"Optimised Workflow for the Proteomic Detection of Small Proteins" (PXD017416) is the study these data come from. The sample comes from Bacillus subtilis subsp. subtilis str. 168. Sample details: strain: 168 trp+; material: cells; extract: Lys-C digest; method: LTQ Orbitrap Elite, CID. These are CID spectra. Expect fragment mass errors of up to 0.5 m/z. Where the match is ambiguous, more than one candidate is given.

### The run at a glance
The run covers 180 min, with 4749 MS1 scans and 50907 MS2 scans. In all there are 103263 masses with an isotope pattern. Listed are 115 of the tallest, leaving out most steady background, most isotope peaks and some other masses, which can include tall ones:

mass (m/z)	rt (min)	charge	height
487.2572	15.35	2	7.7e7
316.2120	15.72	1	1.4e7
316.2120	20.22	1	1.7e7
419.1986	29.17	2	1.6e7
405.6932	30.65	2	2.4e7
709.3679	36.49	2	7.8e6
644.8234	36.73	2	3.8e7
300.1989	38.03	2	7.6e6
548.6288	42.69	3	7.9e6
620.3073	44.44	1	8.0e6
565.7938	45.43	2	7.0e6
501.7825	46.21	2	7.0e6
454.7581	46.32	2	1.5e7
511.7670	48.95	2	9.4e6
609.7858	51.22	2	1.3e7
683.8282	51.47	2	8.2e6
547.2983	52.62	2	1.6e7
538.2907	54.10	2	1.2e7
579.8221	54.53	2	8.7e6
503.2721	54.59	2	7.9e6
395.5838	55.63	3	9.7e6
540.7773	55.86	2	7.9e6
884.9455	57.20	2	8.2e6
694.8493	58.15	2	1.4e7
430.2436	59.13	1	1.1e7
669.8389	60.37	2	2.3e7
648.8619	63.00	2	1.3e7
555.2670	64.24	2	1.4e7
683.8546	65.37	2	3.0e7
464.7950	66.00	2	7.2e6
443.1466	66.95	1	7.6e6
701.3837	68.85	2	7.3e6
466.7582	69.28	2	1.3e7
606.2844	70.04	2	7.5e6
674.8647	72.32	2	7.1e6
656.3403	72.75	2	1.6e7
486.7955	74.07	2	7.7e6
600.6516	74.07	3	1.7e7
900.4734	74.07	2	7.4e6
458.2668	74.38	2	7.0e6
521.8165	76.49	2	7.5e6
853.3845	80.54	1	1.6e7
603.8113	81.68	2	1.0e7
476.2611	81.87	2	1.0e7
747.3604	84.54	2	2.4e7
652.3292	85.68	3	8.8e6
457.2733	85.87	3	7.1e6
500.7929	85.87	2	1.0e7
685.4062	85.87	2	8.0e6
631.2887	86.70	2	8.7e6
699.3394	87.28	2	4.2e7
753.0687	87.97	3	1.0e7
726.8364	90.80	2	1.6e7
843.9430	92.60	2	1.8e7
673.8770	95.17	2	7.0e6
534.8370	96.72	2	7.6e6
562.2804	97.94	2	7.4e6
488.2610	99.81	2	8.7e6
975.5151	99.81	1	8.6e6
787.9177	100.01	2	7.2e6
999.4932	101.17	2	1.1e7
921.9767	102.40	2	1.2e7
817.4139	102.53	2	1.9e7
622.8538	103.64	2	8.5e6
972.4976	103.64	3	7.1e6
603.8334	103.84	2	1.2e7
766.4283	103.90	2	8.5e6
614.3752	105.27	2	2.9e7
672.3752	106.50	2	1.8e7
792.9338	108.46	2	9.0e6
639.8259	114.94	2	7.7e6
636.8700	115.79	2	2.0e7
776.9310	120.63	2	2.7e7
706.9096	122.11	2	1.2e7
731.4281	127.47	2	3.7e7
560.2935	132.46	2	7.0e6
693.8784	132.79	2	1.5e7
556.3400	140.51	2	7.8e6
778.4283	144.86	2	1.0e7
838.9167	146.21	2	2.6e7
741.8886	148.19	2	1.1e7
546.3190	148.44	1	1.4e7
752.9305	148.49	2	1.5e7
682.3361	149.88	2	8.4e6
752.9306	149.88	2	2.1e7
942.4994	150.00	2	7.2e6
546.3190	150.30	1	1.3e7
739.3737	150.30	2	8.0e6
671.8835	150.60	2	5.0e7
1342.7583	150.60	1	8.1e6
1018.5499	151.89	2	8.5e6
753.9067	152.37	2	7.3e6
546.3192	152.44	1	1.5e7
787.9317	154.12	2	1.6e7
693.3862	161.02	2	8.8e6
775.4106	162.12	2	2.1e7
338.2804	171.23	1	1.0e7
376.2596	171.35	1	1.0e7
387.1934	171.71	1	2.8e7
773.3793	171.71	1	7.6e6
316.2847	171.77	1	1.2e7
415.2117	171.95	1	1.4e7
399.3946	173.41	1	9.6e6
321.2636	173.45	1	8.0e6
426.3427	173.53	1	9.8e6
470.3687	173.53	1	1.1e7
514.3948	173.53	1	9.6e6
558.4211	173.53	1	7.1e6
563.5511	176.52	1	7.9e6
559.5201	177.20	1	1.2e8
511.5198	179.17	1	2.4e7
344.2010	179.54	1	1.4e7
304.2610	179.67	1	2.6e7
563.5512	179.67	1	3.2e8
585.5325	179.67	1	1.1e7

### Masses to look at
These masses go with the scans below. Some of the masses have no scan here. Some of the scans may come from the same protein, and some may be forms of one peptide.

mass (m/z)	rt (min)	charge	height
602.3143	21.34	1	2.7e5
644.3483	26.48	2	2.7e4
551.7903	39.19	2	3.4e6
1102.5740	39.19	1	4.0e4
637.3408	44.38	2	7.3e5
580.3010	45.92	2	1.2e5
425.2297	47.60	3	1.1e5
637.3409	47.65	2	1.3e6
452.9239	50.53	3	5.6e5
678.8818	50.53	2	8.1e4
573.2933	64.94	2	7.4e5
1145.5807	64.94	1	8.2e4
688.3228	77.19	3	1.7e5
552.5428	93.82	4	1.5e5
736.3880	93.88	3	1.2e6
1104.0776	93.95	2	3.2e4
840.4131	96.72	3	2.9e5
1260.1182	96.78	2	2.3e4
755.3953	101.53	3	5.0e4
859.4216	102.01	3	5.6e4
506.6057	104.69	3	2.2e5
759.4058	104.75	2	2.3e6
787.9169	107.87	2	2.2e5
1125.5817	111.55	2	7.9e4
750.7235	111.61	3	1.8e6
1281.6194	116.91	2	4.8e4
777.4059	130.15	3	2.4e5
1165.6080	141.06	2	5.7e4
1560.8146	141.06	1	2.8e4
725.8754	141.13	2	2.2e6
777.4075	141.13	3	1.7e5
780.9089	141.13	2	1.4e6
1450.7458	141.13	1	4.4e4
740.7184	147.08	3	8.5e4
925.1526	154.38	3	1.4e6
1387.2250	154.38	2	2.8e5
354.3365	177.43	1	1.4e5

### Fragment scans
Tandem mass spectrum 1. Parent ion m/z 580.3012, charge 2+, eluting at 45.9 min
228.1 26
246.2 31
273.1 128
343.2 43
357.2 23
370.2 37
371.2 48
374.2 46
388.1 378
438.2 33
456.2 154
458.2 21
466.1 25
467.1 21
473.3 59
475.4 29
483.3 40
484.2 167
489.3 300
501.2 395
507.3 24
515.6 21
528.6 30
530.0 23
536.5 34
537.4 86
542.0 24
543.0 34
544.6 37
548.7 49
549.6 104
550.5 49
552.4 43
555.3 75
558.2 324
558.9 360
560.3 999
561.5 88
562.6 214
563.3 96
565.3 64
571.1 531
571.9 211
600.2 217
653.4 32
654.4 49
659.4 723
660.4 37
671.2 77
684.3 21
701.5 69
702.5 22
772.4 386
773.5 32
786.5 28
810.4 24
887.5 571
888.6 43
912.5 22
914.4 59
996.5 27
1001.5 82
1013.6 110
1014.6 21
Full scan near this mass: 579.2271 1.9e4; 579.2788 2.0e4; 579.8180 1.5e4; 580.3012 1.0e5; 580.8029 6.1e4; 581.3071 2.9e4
Identified fragments: 246.2 is y2 +VK; 374.2 is y3 +Q; 489.3 is y4 +D; 560.3 is y5 +A; 659.4 is y6 +V; 772.4 is y7 +L; 887.5 is y8 +D; 1001.5 is y9 +N; 273.1 is b2 +[Carbamidomethyl]-TN; 388.1 is b3 +D; 501.2 is b4 +L; 600.2 is b5 +V; 786.5 is b7 +AD; 914.4 is b8 +Q; 1013.6 is b9 +V; 228.1 is y2-H2O; 357.2 is y3-NH3; 370.2 is b3-H2O; 371.2 is b3-NH3; 483.3 is b4-H2O; 484.2 is b4-NH3; 996.5 is b9-NH3; 473.3 is a4; 571.1 is parent-H2O^2+; 660.4 is y6 iso1; 773.5 is y7 iso1; 888.6 is y8 iso1; 1014.6 is b9 iso1
Best candidate: [Carbamidomethyl]-TNDLVADQVK, probability 65%

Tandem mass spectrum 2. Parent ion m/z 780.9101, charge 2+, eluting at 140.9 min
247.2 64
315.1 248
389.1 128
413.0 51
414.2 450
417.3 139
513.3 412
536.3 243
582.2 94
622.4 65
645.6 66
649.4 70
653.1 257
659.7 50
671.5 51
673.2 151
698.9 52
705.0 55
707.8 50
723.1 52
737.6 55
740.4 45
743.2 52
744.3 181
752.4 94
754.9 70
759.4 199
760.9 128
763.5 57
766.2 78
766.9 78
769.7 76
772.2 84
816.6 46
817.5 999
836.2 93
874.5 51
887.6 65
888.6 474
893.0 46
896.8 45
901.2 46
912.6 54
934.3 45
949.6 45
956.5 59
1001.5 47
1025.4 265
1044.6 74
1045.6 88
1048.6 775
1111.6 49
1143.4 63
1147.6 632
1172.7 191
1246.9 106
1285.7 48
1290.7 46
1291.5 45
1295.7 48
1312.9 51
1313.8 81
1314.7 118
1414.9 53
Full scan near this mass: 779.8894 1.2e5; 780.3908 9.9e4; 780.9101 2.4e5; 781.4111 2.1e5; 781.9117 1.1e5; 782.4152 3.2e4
Identified fragments: 389.1 is y3 +LEK; 536.3 is y4 +F; 649.4 is y5 +L; 817.5 is y7 +PA; 888.6 is y8 +A; 1048.6 is y9 +C[Carbamidomethyl]; 1147.6 is y10 +V; 1246.9 is y11 +V; 315.1 is b3 +[Carbamyl]-AEA; 414.2 is b4 +V; 513.3 is b5 +V; 673.2 is b6 +C[Carbamidomethyl]; 744.3 is b7 +A; 912.6 is b9 +PA; 1025.4 is b10 +L; 1172.7 is b11 +F; 1285.7 is b12 +L; 1414.9 is b13 +E; 772.2 is parent-H2O^2+
Best candidate: [Carbamyl]-AEAVVC[Carbamidomethyl]APALFLEK, probability 90%

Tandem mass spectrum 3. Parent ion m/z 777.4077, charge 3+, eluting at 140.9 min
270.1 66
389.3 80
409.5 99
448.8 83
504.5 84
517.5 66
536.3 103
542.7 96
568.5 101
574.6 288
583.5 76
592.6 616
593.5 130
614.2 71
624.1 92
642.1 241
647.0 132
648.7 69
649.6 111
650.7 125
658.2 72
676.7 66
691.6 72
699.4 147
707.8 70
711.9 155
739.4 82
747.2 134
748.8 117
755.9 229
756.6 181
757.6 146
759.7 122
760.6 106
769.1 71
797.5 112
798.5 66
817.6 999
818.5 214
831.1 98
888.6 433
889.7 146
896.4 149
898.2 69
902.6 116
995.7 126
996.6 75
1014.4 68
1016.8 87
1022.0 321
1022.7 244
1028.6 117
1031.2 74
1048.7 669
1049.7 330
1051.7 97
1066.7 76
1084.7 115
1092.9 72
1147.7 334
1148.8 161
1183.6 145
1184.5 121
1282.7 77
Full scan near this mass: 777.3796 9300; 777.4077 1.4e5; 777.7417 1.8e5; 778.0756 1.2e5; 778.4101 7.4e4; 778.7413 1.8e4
Against scan 2, the neutral mass is about 769.40 Da heavier. Recurring here: that scan's y3, y4, y7, y8, y9 and y10. Shifted by that mass: that scan's b3 to 1084.7 (b11 here), b4 to 1183.6 (b12 here), b5 to 1282.7 (b13 here).
Identified fragments: 389.3 is y3 +LEK; 536.3 is y4 +F; 817.6 is y7 +PAL; 409.5 is y7^2+; 888.6 is y8 +A; 1048.7 is y9 +C[Carbamidomethyl]; 1147.7 is y10 +V; 574.6 is y10^2+; 624.1 is y11^2+ +V; 759.7 is y14^2+ +AEA; 902.6 is y16^2+ +DK[Carbamyl]; 1022.0 is y19^2+ +PAA; 1084.7 is b11; 542.7 is b11^2+; 1183.6 is b12 +V; 592.6 is b12^2+; 1282.7 is b13 +V; 642.1 is b13^2+; 898.2 is b18^2+; 1092.9 is b21^2+ +FLE; 995.7 is b10-H2O; 1066.7 is b11-H2O; 583.5 is b12-H2O^2+; 649.6 is y5 or y18^3+; 818.5 is y7 iso1; 889.7 is y8 iso1; 1049.7 is y9 iso1; 1148.8 is y10 iso1; 1184.5 is b12 iso1
Best candidate: SSIPAADK[Carbamyl]AEAVVC[Carbamidomethyl]APALFLEK, probability 85%

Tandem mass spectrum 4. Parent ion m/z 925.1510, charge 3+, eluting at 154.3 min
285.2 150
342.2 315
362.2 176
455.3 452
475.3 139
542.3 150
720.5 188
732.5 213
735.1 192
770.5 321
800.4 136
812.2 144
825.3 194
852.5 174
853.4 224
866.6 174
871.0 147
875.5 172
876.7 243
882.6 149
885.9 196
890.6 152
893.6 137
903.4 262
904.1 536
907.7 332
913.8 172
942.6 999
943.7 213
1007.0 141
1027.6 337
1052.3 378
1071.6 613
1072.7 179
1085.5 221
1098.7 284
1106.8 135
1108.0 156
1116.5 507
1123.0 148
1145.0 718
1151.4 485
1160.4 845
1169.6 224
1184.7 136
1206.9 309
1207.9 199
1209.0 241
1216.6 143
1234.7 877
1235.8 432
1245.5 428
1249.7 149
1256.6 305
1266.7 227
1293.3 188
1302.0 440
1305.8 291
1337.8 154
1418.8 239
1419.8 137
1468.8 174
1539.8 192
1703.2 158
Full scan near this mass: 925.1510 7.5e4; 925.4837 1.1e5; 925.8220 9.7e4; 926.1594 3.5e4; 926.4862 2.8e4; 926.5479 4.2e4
Identified fragments: 362.2 is y4; 475.3 is y5 +I; 732.5 is y7 +WA; 942.6 is y9 +PI; 1071.6 is y10 +E; 1234.7 is y11 +Y; 1305.8 is y12 +A; 1418.8 is y13 +I; 1052.3 is y20^2+; 1116.5 is y21^2+ +E; 1160.4 is y22^2+ +S; 1245.5 is y24^2+ +GL; 285.2 is b3 +[Carbamyl]-GLA; 342.2 is b4 +G; 455.3 is b5 +L; 542.3 is b6 +S; 800.4 is b8 +EE; 1027.6 is b10 +QV; 1098.7 is b11 +A; 1169.6 is b12 +A; 1256.6 is b13 +S; 1468.8 is b15 +VI; 735.1 is b15^2+; 1539.8 is b16 +A; 770.5 is b16^2+; 1206.9 is b23^2+; 907.7 is b18-H2O^2+; 1216.6 is y23^2+ or y11-H2O; 943.7 is y9 iso1; 1072.7 is y10 iso1; 1235.8 is y11 iso1; 1419.8 is y13 iso1
Best candidate: [Carbamyl]-GLAGLSEEQVAASVIAYEPIWAIGTGK, probability 85%

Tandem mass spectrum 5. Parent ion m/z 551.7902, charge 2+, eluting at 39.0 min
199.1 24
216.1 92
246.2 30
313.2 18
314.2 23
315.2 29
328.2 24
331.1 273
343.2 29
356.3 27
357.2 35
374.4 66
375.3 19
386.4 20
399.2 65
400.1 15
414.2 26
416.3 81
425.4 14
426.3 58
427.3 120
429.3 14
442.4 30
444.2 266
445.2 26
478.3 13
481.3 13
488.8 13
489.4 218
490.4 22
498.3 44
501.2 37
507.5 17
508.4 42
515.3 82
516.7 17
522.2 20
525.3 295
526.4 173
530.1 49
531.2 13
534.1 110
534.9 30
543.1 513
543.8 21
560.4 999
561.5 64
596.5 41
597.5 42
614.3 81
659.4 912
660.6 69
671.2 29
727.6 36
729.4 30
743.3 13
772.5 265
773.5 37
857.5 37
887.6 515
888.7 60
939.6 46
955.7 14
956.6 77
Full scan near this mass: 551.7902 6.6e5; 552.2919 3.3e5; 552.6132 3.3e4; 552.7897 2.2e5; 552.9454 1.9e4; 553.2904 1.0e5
Identified fragments: 246.2 is y2 +VK; 374.4 is y3 +Q; 489.4 is y4 +D; 560.4 is y5 +A; 659.4 is y6 +V; 772.5 is y7 +L; 887.6 is y8 +D; 216.1 is b2 +TN; 331.1 is b3 +D; 444.2 is b4 +L; 614.3 is b6 +VA; 729.4 is b7 +D; 857.5 is b8 +Q; 956.6 is b9 +V; 356.3 is y3-H2O; 357.2 is y3-NH3; 199.1 is b2-NH3; 314.2 is b3-NH3; 426.3 is b4-H2O; 427.3 is b4-NH3; 525.3 is b5-H2O; 596.5 is b6-H2O; 939.6 is b9-NH3; 416.3 is a4; 515.3 is a5; 543.1 is parent-H2O^2+; 375.3 is y3 iso1; 445.2 is b4 iso1; 490.4 is y4 iso1; 561.5 is y5 iso1; 660.6 is y6 iso1; 773.5 is y7 iso1; 888.7 is y8 iso1
Best candidate: TNDLVADQVK, probability 99%

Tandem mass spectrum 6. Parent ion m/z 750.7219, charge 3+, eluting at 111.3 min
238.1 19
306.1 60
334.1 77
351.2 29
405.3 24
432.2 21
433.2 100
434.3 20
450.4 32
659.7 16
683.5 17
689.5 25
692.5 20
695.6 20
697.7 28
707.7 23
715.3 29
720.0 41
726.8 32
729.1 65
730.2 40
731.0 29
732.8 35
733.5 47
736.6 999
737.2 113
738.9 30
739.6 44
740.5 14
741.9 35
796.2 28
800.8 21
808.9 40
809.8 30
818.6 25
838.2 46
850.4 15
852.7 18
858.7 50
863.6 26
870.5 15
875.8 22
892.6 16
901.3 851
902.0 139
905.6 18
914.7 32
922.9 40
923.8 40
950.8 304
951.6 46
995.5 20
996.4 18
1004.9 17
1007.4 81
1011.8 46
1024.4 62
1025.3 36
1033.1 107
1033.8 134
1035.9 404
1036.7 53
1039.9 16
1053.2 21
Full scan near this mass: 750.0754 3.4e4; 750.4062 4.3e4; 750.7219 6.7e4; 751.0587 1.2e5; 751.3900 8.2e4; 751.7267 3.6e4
Identified fragments: 689.5 is y6; 818.6 is y7 +E; 739.6 is y13^2+; 796.2 is y14^2+ +I; 901.3 is y16^2+ +PI; 950.8 is y17^2+ +V; 1007.4 is y18^2+ +I; 1035.9 is y19^2+ +G; 351.2 is b3 +[Carbamyl]-HGI; 450.4 is b4 +V; 433.2 is b4-NH3; 434.3 is b4-NH3 iso1
Best candidate: [Carbamyl]-HGIVPIIC[Carbamidomethyl]VGETLEEREAGK, probability 85%

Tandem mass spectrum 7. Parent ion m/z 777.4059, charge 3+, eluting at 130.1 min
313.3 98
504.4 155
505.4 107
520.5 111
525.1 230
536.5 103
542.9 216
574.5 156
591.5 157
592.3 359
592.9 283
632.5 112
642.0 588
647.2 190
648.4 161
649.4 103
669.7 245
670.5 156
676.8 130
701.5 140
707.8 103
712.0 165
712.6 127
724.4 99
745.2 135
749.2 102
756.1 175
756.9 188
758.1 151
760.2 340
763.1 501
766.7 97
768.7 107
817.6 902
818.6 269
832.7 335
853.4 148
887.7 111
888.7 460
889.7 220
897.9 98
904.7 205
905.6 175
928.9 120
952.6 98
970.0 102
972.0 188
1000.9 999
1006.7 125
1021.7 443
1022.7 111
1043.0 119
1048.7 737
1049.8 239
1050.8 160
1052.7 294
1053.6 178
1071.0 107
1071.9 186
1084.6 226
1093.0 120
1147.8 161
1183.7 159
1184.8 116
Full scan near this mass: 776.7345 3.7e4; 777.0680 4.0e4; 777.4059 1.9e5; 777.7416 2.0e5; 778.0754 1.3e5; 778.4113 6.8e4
Identified fragments: no assignments
Best candidate: unassigned

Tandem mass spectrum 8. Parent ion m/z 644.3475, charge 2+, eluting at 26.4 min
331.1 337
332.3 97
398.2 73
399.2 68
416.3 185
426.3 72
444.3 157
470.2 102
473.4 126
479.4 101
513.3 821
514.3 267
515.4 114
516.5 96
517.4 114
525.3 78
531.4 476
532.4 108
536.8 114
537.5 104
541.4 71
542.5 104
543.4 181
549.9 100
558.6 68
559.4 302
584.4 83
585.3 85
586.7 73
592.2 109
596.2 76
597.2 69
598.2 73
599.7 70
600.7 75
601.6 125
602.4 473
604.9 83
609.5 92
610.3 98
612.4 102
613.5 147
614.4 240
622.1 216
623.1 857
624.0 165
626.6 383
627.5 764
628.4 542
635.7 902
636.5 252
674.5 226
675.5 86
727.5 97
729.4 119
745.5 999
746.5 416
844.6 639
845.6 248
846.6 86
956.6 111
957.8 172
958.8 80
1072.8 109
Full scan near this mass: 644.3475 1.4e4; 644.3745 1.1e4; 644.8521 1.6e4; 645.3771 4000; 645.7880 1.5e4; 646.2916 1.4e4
Relative to scan 5, the neutral mass is about 185.11 Da heavier. The peaks in common include scan 5's b3, b4, b6, b7 and b9. Shifted by that mass: that scan's y3 to 559.4 (y4 here), y4 to 674.5 (y5 here), y5 to 745.5 (y6 here), y6 to 844.6 (y7 here), y7 to 957.8 (y8 here).
Identified fragments: 559.4 is y4; 674.5 is y5 +D; 745.5 is y6 +A; 844.6 is y7 +V; 957.8 is y8 +L; 479.4 is y8^2+; 1072.8 is y9 +D; 331.1 is b3 +TND; 444.3 is b4 +L; 543.4 is b5 +V; 614.4 is b6 +A; 729.4 is b7 +D; 956.6 is b9 +QV; 541.4 is y4-H2O; 727.5 is y6-H2O; 426.3 is b4-H2O; 525.3 is b5-H2O; 416.3 is a4; 635.7 is parent-H2O^2+; 675.5 is y5 iso1; 746.5 is y6 iso1; 845.6 is y7 iso1; 958.8 is y8 iso1
Best candidate: TNDLVADQVK[Carbamidomethyl]K, probability 70%

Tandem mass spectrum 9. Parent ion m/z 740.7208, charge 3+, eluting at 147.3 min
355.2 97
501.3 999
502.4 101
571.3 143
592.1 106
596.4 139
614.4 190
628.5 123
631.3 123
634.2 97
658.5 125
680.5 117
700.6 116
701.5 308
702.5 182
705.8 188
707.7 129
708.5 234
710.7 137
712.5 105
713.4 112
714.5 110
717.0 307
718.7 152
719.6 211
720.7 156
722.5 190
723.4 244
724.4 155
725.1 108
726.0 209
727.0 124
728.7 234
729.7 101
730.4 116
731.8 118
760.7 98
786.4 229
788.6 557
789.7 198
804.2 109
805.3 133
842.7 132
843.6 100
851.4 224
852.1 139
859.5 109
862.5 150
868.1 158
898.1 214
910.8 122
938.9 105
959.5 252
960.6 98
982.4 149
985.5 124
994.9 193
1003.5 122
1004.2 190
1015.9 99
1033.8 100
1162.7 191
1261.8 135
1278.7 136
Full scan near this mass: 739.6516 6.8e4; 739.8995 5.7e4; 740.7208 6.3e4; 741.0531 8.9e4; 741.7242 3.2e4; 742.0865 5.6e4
Identified fragments: 501.3 is y5; 614.4 is y6 +I; 701.5 is y7 +S; 788.6 is y8 +S; 959.5 is y9 +K[Carbamyl]; 910.8 is y17^2+; 1003.5 is y19^2+ +GE; 1162.7 is b11; 1261.8 is b12 +V; 631.3 is b12^2+; 717.0 is b13^2+ +K[Carbamyl]; 760.7 is b14^2+ +S; 804.2 is b15^2+ +S; 596.4 is y6-H2O; 502.4 is y5 iso1; 702.5 is y7 iso1; 789.7 is y8 iso1; 960.6 is y9 iso1
Best candidate: TLGEAVSFVEEVK[Carbamyl]SSIPAADK, probability 90%

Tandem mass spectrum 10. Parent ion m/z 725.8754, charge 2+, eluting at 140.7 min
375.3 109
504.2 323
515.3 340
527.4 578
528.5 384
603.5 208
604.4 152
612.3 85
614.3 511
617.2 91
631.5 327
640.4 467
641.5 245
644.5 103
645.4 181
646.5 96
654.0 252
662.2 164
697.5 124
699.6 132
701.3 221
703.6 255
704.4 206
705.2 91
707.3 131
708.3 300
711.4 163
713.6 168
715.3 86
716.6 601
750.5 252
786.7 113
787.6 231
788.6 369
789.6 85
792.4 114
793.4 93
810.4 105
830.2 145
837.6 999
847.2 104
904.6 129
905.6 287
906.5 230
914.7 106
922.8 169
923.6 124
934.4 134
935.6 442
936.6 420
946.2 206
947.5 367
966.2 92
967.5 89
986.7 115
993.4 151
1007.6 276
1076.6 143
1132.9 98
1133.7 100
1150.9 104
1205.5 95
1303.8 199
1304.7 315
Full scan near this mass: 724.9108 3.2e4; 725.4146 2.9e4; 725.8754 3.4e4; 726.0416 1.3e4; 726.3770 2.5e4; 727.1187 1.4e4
Identified fragments: 375.3 is y3 +EVK; 504.2 is y4 +E; 603.5 is y5 +V; 750.5 is y6 +F; 837.6 is y7 +S; 1007.6 is y9 +AV; 654.0 is y12^2+ +LGE; 515.3 is b5; 614.3 is b6 +V; 701.3 is b7 +S; 947.5 is b9 +FV; 1076.6 is b10 +E; 1205.5 is b11 +E; 1304.7 is b12 +V; 716.6 is parent-H2O^2+
Best candidate: [Carbamyl]-TLGEAVSFVEEVK, probability 90%

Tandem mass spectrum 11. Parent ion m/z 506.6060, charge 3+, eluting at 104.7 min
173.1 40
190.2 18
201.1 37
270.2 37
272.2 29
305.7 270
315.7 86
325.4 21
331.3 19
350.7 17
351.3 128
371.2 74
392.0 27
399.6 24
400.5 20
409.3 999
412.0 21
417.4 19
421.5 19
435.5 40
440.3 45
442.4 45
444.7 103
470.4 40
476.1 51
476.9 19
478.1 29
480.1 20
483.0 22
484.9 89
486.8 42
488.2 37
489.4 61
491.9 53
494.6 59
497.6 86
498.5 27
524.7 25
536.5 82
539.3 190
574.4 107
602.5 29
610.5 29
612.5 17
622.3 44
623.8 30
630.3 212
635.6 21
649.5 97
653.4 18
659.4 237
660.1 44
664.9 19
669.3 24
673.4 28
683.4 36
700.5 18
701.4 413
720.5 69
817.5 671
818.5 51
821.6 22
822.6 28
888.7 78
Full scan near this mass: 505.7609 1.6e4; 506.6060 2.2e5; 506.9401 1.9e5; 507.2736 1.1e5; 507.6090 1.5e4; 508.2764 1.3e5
Against scan 2, the neutral mass is about 43.01 Da lighter. Recurring here: scan 2's y4, y5, y7 and y8. Shifted by that mass: scan 2's b3 to 272.2, b5 to 470.4, b6 to 630.3, b7 to 701.4.
Identified fragments: 536.5 is y4; 649.5 is y5 +L; 720.5 is y6 +A; 817.5 is y7 +P; 409.3 is y7^2+; 888.7 is y8 +A; 444.7 is y8^2+; 574.4 is y10^2+ +VC[Carbamidomethyl]; 659.4 is y12^2+ +AV; 201.1 is b2 +AE; 272.2 is b3 +A; 470.4 is b5 +VV; 630.3 is b6 +C[Carbamidomethyl]; 315.7 is b6^2+; 701.4 is b7 +A; 351.3 is b7^2+; 818.5 is y7 iso1
Best candidate: AEAVVC[Carbamidomethyl]APALFLEK, probability 99%

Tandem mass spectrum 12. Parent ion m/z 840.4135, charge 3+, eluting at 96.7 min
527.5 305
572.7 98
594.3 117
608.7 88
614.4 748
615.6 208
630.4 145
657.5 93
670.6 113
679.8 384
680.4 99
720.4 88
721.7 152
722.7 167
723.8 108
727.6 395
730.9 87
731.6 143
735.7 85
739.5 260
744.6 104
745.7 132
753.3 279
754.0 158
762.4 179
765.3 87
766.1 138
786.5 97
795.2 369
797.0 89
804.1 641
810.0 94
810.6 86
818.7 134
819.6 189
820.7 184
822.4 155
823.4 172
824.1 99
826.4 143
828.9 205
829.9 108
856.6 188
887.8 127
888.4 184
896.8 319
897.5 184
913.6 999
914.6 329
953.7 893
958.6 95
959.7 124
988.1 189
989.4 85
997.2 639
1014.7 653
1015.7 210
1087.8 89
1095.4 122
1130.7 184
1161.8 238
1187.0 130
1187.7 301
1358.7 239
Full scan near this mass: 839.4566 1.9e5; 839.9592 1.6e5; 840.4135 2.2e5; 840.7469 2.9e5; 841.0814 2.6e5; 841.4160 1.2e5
Identified fragments: 527.5 is y5; 614.4 is y6 +S; 727.6 is y7 +I; 856.6 is y8 +E; 913.6 is y9 +G; 1014.7 is y10 +T; 1161.8 is y11 +F; 1358.7 is b13; 679.8 is b13^2+; 804.1 is b15^2+ +FT; 896.8 is b17^2+ +GE; 953.7 is b18^2+ +I; 997.2 is b19^2+ +S; 1095.4 is b21^2+ +PV; 1130.7 is b22^2+ +A; 720.4 is b7-H2O; 795.2 is b15-H2O^2+; 988.1 is b19-H2O^2+; 744.6 is b14-H2O^2+ or y15-H2O^2+; 753.3 is b14^2+ or y15^2+; 914.6 is y9 iso1; 1015.7 is y10 iso1
Best candidate: VGAQNMHFEESGAFTGEISPVALK, probability 99%

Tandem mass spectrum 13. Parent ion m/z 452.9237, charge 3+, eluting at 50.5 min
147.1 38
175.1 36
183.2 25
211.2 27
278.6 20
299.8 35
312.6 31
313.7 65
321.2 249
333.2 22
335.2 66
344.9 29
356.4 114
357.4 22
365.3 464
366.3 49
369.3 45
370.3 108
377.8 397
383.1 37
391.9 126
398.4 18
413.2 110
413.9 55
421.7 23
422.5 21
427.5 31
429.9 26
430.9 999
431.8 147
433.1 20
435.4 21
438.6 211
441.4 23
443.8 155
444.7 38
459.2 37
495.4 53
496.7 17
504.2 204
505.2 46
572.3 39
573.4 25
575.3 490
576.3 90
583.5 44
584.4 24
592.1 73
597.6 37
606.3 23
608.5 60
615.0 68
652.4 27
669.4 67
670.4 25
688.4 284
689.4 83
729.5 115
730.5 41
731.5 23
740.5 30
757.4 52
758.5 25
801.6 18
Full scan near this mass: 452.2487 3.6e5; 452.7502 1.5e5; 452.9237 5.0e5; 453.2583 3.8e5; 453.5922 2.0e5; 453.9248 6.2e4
Identified fragments: 333.2 is y2 +WK; 504.2 is y4 +GN; 575.3 is y5 +A; 688.4 is y6 +I; 801.6 is y7 +I; 175.1 is b1 +[Carbamyl]-M; 459.2 is b3 +RK; 669.4 is b5 +PI; 391.9 is b6^2+ +I; 505.2 is y4 iso1; 576.3 is y5 iso1; 670.4 is b5 iso1; 689.4 is y6 iso1
Best candidate: [Carbamyl]-MRKPIIAGNWK, probability 75%

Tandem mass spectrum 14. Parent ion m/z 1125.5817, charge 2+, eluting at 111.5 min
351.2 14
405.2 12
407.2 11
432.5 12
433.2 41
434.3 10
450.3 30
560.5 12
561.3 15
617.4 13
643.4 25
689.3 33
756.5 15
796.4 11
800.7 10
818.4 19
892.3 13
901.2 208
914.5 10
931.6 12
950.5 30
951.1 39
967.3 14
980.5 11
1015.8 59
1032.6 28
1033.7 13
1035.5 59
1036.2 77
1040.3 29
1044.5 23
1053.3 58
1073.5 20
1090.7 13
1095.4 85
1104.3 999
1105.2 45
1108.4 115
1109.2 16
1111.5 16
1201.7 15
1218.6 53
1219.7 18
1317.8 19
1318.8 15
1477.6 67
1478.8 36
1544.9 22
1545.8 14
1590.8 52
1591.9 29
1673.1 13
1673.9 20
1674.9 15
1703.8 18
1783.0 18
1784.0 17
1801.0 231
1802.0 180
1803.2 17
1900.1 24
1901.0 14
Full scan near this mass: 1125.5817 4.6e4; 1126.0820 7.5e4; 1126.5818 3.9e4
Same neutral mass as scan 6, at another charge and at about the same time. Shared peaks include scan 6's b4, y6, y7, y16^2+, y17^2+ and y19^2+.
Identified fragments: 689.3 is y6; 818.4 is y7 +E; 931.6 is y8 +L; 1477.6 is y13; 1590.8 is y14 +I; 1801.0 is y16 +PI; 901.2 is y16^2+; 1900.1 is y17 +V; 950.5 is y17^2+; 1035.5 is y19^2+ +GI; 450.3 is b4; 433.2 is b4-NH3; 643.4 is b6-NH3; 1544.9 is b14-NH3; 434.3 is b4-NH3 iso1; 1478.8 is y13 iso1; 1545.8 is b14-NH3 iso1; 1591.9 is y14 iso1; 1802.0 is y16 iso1; 1901.0 is y17 iso1
Best candidate: [Carbamyl]-HGIVPIIC[Carbamidomethyl]VGETLEEREAGK, probability 90%

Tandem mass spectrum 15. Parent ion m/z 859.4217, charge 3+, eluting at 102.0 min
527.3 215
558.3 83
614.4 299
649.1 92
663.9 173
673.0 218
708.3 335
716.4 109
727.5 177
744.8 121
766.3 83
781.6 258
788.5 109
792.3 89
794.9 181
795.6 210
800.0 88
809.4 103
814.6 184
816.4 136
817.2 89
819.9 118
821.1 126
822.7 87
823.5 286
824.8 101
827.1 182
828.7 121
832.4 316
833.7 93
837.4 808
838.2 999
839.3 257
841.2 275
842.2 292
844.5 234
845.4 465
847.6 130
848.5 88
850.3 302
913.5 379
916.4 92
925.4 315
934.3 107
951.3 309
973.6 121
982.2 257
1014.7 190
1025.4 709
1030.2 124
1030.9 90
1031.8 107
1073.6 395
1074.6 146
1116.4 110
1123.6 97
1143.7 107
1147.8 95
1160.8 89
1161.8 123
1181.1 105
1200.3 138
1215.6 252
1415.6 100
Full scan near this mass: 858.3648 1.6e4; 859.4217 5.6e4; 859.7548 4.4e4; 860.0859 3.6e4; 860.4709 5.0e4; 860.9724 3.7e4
Identified fragments: 527.3 is y5; 614.4 is y6 +S; 727.5 is y7 +I; 913.5 is y9 +GE; 1014.7 is y10 +T; 1161.8 is y11 +F; 673.0 is b12^2+; 1415.6 is b13 +A; 708.3 is b13^2+; 832.4 is b15^2+ +FT; 925.4 is b17^2+ +GE; 982.2 is b18^2+ +I; 1025.4 is b19^2+ +S; 1123.6 is b21^2+ +PV; 1143.7 is y11-H2O; 663.9 is b12-H2O^2+; 1215.6 is b23^2+ or y12-NH3
Best candidate: VGAQNMH[Carbamidomethyl]FEESGAFTGEISPVALK, probability 25%; alternatively [Carbamidomethyl]-VGAQNMHFEESGAFTGEISPVALK, probability 25%; alternatively VGAQNM[Carbamidomethyl]HFEESGAFTGEISPVALK, probability 10%
Positional isomers that this scan does not fully resolve.

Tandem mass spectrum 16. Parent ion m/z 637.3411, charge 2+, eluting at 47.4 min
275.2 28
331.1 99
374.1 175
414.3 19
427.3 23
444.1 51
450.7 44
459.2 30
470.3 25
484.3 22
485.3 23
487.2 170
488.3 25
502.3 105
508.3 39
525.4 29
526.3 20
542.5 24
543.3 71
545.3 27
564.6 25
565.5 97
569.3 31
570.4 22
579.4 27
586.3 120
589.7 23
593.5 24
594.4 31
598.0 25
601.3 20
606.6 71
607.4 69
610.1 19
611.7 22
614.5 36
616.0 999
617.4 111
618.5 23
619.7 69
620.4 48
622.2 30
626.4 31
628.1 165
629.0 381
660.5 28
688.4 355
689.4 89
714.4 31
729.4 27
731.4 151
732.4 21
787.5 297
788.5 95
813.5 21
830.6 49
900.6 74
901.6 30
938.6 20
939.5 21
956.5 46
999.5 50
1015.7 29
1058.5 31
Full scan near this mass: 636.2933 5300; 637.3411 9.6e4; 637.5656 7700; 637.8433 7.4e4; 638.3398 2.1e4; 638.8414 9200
Identified fragments: 275.2 is y2 +KK; 502.3 is y4 +QV; 617.4 is y5 +D; 688.4 is y6 +A; 787.5 is y7 +V; 900.6 is y8 +L; 1015.7 is y9 +D; 565.5 is y10^2+ +N; 374.1 is b3 +[Carbamyl]-TND; 487.2 is b4 +L; 586.3 is b5 +V; 999.5 is b9; 484.3 is y4-H2O; 485.3 is y4-NH3; 470.3 is b4-NH3; 569.3 is b5-NH3; 459.2 is a4; 628.1 is parent-H2O^2+; 488.3 is b4 iso1; 618.5 is y5 iso1; 689.4 is y6 iso1; 788.5 is y7 iso1; 901.6 is y8 iso1
Best candidate: [Carbamyl]-TNDLVADQVKK, probability 90%

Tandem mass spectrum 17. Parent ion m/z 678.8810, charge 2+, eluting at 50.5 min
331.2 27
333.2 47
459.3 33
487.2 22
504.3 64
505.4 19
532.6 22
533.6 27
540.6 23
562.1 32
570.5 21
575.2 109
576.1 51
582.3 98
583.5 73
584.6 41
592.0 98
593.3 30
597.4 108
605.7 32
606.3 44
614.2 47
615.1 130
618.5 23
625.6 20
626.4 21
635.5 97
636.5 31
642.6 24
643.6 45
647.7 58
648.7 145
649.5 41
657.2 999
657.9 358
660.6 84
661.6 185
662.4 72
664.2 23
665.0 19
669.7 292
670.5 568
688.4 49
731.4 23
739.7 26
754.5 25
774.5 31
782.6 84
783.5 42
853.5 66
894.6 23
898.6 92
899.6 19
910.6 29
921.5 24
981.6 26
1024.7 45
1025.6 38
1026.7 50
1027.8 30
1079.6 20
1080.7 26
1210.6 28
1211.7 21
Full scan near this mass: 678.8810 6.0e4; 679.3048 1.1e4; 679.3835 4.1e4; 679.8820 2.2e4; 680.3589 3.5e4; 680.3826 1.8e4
Identified fragments: 333.2 is y2 +WK; 504.3 is y4 +GN; 575.2 is y5 +A; 688.4 is y6 +I; 898.6 is y8 +PI; 1026.7 is y9 +K; 592.0 is y10^2+ +R; 331.2 is b2 +[Carbamyl]-MR; 459.3 is b3 +K; 782.6 is b6 +PII; 853.5 is b7 +A; 910.6 is b8 +G; 1024.7 is b9 +N; 1210.6 is b10 +W; 487.2 is y4-NH3; 754.5 is a6; 505.4 is y4 iso1; 576.1 is y5 iso1; 899.6 is y8 iso1; 1027.8 is y9 iso1; 1211.7 is b10 iso1
Best candidate: [Carbamyl]-MRKPIIAGNWK, probability 70%

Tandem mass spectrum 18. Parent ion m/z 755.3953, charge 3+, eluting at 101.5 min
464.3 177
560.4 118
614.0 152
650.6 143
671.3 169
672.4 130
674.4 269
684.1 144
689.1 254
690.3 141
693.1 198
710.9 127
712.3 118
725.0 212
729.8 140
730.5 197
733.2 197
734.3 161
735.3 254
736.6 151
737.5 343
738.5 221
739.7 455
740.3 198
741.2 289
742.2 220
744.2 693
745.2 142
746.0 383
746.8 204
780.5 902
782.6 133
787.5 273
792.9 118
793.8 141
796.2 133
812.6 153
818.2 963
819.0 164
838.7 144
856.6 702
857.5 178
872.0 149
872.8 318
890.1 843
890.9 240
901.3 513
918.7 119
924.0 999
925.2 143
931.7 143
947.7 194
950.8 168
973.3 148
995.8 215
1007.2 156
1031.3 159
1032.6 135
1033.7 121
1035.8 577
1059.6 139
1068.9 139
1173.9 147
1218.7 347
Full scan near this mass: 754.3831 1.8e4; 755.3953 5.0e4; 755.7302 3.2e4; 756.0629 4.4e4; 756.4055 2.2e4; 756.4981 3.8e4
Against scan 14, the neutral mass is about 14.02 Da heavier. Shared peaks include scan 14's y7, y16^2+, y17^2+ and y19^2+. Moved by the same mass: scan 14's b4 to 464.3.
Identified fragments: 560.4 is y5; 818.2 is y7 +EE; 1032.6 is y9 +TL; 1218.7 is y11 +GE; 739.7 is y13^2+ +C[Carbamidomethyl]V; 796.2 is y14^2+ +I; 901.3 is y16^2+ +PI; 950.8 is y17^2+ +V; 1007.2 is y18^2+ +I; 1035.8 is y19^2+ +G; 464.3 is b4; 674.4 is b6 +PI; 787.5 is b7 +I; 947.7 is b8 +C[Carbamidomethyl]; 995.8 is b17^2+; 1031.3 is b18^2+ +A; 1059.6 is b19^2+ +G
Best candidate: [Carbamidomethyl]-HGIVPIIC[Carbamidomethyl]VGETLEEREAGK, probability 75%; alternatively H[Carbamidomethyl]GIVPIIC[Carbamidomethyl]VGETLEEREAGK, probability 15%
Positional isomers that this scan does not fully resolve.

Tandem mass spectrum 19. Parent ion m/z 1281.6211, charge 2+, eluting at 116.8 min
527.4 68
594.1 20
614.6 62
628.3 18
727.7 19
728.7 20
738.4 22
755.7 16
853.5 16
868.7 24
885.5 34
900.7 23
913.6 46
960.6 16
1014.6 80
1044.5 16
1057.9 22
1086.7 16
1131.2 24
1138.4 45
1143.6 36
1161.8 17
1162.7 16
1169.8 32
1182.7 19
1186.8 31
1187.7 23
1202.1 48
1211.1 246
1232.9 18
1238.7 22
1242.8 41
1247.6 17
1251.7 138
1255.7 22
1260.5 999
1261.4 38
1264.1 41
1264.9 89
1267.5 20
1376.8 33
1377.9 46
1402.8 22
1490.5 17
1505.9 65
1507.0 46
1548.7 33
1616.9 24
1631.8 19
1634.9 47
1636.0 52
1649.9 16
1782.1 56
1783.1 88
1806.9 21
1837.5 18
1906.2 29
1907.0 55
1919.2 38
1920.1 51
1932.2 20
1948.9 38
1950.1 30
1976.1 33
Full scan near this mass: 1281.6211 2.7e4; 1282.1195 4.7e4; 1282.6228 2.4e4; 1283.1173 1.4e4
Compared with scan 12, this peptide measures about 43.01 Da heavier. The peaks in common include scan 12's y5, y6, y7, y9, y10 and y11.
Identified fragments: 527.4 is y5; 614.6 is y6 +S; 727.7 is y7 +I; 913.6 is y9 +GE; 1014.6 is y10 +T; 1161.8 is y11 +F; 1376.8 is y14 +SGA; 1505.9 is y15 +E; 1634.9 is y16 +E; 1782.1 is y17 +F; 1919.2 is y18 +H; 1548.7 is b14; 1948.9 is b18; 1616.9 is y16-H2O; 1255.7 is b11-H2O; 1507.0 is y15 iso1; 1636.0 is y16 iso1; 1920.1 is y18 iso1; 1950.1 is b18 iso1
Best candidate: [Carbamyl]-VGAQNMHFEESGAFTGEISPVALK, probability 75%

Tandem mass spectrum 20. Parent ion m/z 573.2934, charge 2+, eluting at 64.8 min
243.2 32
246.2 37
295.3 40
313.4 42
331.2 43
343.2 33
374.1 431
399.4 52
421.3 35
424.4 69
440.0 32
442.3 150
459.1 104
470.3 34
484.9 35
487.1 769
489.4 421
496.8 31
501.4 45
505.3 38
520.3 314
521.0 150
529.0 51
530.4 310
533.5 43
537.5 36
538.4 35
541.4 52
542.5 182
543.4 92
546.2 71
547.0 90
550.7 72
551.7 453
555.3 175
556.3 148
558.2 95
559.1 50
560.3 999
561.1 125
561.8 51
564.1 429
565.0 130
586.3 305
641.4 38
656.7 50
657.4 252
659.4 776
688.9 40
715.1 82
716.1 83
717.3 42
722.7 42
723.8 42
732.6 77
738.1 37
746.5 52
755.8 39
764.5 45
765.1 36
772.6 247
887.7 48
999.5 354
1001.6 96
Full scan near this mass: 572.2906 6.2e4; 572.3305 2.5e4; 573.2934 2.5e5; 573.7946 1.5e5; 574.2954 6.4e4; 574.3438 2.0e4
Against scan 5, this peptide measures about 43.01 Da heavier. Shared peaks include that scan's y2, y4, y5, y6 and y7. Moved by the same mass: scan 5's b3 to 374.1, b4 to 487.1, b6 to 657.4, b9 to 999.5.
Identified fragments: 246.2 is y2 +VK; 489.4 is y4 +DQ; 560.3 is y5 +A; 659.4 is y6 +V; 772.6 is y7 +L; 1001.6 is y9 +ND; 501.4 is y9^2+; 374.1 is b3 +[Carbamyl]-TND; 487.1 is b4 +L; 586.3 is b5 +V; 657.4 is b6 +A; 999.5 is b9 +DQV; 641.4 is y6-H2O; 470.3 is b4-NH3; 564.1 is parent-H2O^2+
Best candidate: [Carbamyl]-TNDLVADQVK, probability 90%

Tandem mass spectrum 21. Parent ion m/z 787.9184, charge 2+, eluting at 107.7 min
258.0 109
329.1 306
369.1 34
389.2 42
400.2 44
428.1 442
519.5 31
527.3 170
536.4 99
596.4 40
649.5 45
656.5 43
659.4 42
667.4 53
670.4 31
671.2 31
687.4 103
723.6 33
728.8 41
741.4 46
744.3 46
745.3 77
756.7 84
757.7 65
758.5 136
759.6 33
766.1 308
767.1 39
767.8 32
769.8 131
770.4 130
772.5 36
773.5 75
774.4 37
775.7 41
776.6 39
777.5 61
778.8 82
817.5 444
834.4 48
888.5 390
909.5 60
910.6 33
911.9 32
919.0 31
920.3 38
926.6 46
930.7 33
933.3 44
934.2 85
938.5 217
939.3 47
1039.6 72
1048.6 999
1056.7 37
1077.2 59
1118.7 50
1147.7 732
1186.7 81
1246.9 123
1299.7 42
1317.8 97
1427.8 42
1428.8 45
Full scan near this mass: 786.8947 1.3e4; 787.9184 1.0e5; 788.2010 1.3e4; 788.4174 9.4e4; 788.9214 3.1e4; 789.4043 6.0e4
Compared with scan 11, this peptide measures about 57.03 Da heavier. Recurring here: that scan's y4, y5, y7 and y8. Moved by the same mass: scan 11's b2 to 258.0, b3 to 329.1, b5 to 527.3, b6 to 687.4, b7 to 758.5.
Identified fragments: 389.2 is y3 +LEK; 536.4 is y4 +F; 649.5 is y5 +L; 817.5 is y7 +PA; 888.5 is y8 +A; 1048.6 is y9 +C[Carbamidomethyl]; 1147.7 is y10 +V; 1246.9 is y11 +V; 1317.8 is y12 +A; 258.0 is b2 +[Carbamidomethyl]-AE; 329.1 is b3 +A; 428.1 is b4 +V; 527.3 is b5 +V; 687.4 is b6 +C[Carbamidomethyl]; 758.5 is b7 +A; 926.6 is b9 +PA; 1039.6 is b10 +L; 1186.7 is b11 +F; 1299.7 is b12 +L; 670.4 is b6-NH3; 909.5 is b9-NH3; 400.2 is a4; 778.8 is parent-H2O^2+; 759.6 is b7 iso1; 910.6 is b9-NH3 iso1
Best candidate: [Carbamidomethyl]-AEAVVC[Carbamidomethyl]APALFLEK, probability 85%

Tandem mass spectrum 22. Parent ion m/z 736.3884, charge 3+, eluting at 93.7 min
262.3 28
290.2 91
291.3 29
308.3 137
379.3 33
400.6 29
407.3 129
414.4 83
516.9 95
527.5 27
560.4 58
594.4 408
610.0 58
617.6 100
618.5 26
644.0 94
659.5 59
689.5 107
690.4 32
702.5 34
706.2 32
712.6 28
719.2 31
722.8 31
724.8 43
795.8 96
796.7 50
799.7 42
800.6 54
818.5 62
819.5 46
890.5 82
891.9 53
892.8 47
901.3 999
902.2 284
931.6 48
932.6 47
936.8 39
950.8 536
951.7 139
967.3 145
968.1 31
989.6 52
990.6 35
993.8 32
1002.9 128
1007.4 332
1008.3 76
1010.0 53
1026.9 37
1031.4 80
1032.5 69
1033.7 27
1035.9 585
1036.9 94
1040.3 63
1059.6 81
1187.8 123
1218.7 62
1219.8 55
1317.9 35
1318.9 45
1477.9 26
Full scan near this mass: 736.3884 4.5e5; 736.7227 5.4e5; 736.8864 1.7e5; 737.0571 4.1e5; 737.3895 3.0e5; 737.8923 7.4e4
Against scan 6, the neutral mass is about 43.00 Da lighter. Recurring here: scan 6's y6, y7, y14^2+, y16^2+, y17^2+, y18^2+ and y19^2+. Moved by the same mass: that scan's b3 to 308.3, b4 to 407.3.
Identified fragments: 560.4 is y5; 689.5 is y6 +E; 818.5 is y7 +E; 931.6 is y8 +L; 516.9 is y9^2+ +T; 1218.7 is y11 +GE; 610.0 is y11^2+; 1317.9 is y12 +V; 659.5 is y12^2+; 1477.9 is y13 +C[Carbamidomethyl]; 795.8 is y14^2+ +I; 901.3 is y16^2+ +PI; 950.8 is y17^2+ +V; 1007.4 is y18^2+ +I; 1035.9 is y19^2+ +G; 308.3 is b3 +HGI; 407.3 is b4 +V; 617.6 is b6 +PI; 890.5 is b8 +IC[Carbamidomethyl]; 989.6 is b9 +V; 967.3 is b17^2+; 1002.9 is b18^2+ +A; 1031.4 is b19^2+ +G; 290.2 is b3-H2O; 379.3 is a4; 618.5 is b6 iso1; 690.4 is y6 iso1; 990.6 is b9 iso1; 1219.8 is y11 iso1
Best candidate: HGIVPIIC[Carbamidomethyl]VGETLEEREAGK, probability 99%

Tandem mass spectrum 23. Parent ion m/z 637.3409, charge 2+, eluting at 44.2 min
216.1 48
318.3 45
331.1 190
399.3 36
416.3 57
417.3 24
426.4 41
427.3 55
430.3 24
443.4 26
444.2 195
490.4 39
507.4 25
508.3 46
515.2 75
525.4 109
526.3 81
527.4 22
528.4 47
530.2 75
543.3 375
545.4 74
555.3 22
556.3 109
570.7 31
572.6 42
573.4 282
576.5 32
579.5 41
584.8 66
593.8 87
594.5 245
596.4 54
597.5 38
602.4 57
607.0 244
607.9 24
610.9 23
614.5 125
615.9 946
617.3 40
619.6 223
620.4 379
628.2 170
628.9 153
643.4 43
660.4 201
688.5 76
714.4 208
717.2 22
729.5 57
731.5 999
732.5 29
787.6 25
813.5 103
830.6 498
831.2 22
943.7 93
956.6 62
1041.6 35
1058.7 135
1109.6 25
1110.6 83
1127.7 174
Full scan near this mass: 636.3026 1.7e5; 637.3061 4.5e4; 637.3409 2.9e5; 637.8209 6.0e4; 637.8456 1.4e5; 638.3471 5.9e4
Relative to scan 5, the neutral mass is about 171.10 Da heavier. The peaks in common include that scan's b2, b3, b4, b6, b7 and b9. Shifted by that mass: that scan's y2 to 417.3 (y3 here), y3 to 545.4 (y4 here), y4 to 660.4 (y5 here), y5 to 731.5 (y6 here), y6 to 830.6 (y7 here).
Identified fragments: 318.3 is y2 +K[Carbamyl]K; 417.3 is y3 +V; 545.4 is y4 +Q; 660.4 is y5 +D; 731.5 is y6 +A; 830.6 is y7 +V; 943.7 is y8 +L; 1058.7 is y9 +D; 216.1 is b2 +TN; 331.1 is b3 +D; 444.2 is b4 +L; 543.3 is b5 +V; 614.5 is b6 +A; 729.5 is b7 +D; 956.6 is b9 +QV; 1127.7 is b10 +K[Carbamyl]; 399.3 is y3-H2O; 528.4 is y4-NH3; 643.4 is y5-NH3; 714.4 is y6-NH3; 813.5 is y7-NH3; 1041.6 is y9-NH3; 426.4 is b4-H2O; 427.3 is b4-NH3; 525.4 is b5-H2O; 596.4 is b6-H2O; 1109.6 is b10-H2O; 1110.6 is b10-NH3; 416.3 is a4; 628.2 is parent-H2O^2+; 732.5 is y6 iso1
Best candidate: TNDLVADQVK[Carbamyl]K, probability 90%

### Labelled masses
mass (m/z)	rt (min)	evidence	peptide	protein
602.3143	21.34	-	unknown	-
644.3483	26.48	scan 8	TNDLVADQVK[Carbamidomethyl]K (uncertain)	tpiA, if the peptide is right
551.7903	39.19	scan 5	TNDLVADQVK	tpiA
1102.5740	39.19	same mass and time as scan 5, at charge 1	TNDLVADQVK	tpiA
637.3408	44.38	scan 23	TNDLVADQVK[Carbamyl]K	tpiA
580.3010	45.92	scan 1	[Carbamidomethyl]-TNDLVADQVK (uncertain)	tpiA, if the peptide is right
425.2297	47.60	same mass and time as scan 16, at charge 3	[Carbamyl]-TNDLVADQVKK	tpiA
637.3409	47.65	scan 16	[Carbamyl]-TNDLVADQVKK	tpiA
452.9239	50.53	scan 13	[Carbamyl]-MRKPIIAGNWK (uncertain)	tpiA, if the peptide is right
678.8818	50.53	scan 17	[Carbamyl]-MRKPIIAGNWK (uncertain)	tpiA, if the peptide is right
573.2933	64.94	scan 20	[Carbamyl]-TNDLVADQVK	tpiA
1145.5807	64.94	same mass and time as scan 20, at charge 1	[Carbamyl]-TNDLVADQVK	tpiA
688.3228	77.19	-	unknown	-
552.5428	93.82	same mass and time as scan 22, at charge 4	HGIVPIIC[Carbamidomethyl]VGETLEEREAGK	tpiA
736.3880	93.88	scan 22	HGIVPIIC[Carbamidomethyl]VGETLEEREAGK	tpiA
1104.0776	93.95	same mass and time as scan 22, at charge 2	HGIVPIIC[Carbamidomethyl]VGETLEEREAGK	tpiA
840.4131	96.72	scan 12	VGAQNMHFEESGAFTGEISPVALK	tpiA
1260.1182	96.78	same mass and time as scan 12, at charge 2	VGAQNMHFEESGAFTGEISPVALK	tpiA
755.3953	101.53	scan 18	[Carbamidomethyl]-HGIVPIIC[Carbamidomethyl]VGETLEEREAGK (site uncertain)	tpiA
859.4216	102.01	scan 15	VGAQNMH[Carbamidomethyl]FEESGAFTGEISPVALK (only a guess)	tpiA, if the peptide is right
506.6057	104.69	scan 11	AEAVVC[Carbamidomethyl]APALFLEK	tpiA
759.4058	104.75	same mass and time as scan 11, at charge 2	AEAVVC[Carbamidomethyl]APALFLEK	tpiA
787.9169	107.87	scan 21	[Carbamidomethyl]-AEAVVC[Carbamidomethyl]APALFLEK	tpiA
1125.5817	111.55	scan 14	[Carbamyl]-HGIVPIIC[Carbamidomethyl]VGETLEEREAGK	tpiA
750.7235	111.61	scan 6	[Carbamyl]-HGIVPIIC[Carbamidomethyl]VGETLEEREAGK	tpiA
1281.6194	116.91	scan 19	[Carbamyl]-VGAQNMHFEESGAFTGEISPVALK (uncertain)	tpiA, if the peptide is right
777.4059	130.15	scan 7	unknown	-
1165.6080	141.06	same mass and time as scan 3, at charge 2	SSIPAADK[Carbamyl]AEAVVC[Carbamidomethyl]APALFLEK	tpiA
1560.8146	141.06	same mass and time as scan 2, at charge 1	[Carbamyl]-AEAVVC[Carbamidomethyl]APALFLEK	tpiA
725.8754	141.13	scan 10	[Carbamyl]-TLGEAVSFVEEVK	tpiA
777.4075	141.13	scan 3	SSIPAADK[Carbamyl]AEAVVC[Carbamidomethyl]APALFLEK	tpiA
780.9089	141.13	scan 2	[Carbamyl]-AEAVVC[Carbamidomethyl]APALFLEK	tpiA
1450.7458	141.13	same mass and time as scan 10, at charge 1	[Carbamyl]-TLGEAVSFVEEVK	tpiA
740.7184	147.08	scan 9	TLGEAVSFVEEVK[Carbamyl]SSIPAADK	tpiA
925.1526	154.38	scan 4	[Carbamyl]-GLAGLSEEQVAASVIAYEPIWAIGTGK	tpiA
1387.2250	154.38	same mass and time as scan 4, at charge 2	[Carbamyl]-GLAGLSEEQVAASVIAYEPIWAIGTGK	tpiA
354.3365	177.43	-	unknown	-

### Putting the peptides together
- Scans 2, 3, 4, 5, 6, 9, 10, 11, 12, 14, 16, 18, 20, 21, 22 and 23: 9 peptides of Triosephosphate isomerase (tpiA, P27876). These scans cover residues 15-49, 61-84 and 119-176 of its 253 residues. Scans 1, 8, 13, 15, 17 and 19 may belong here too.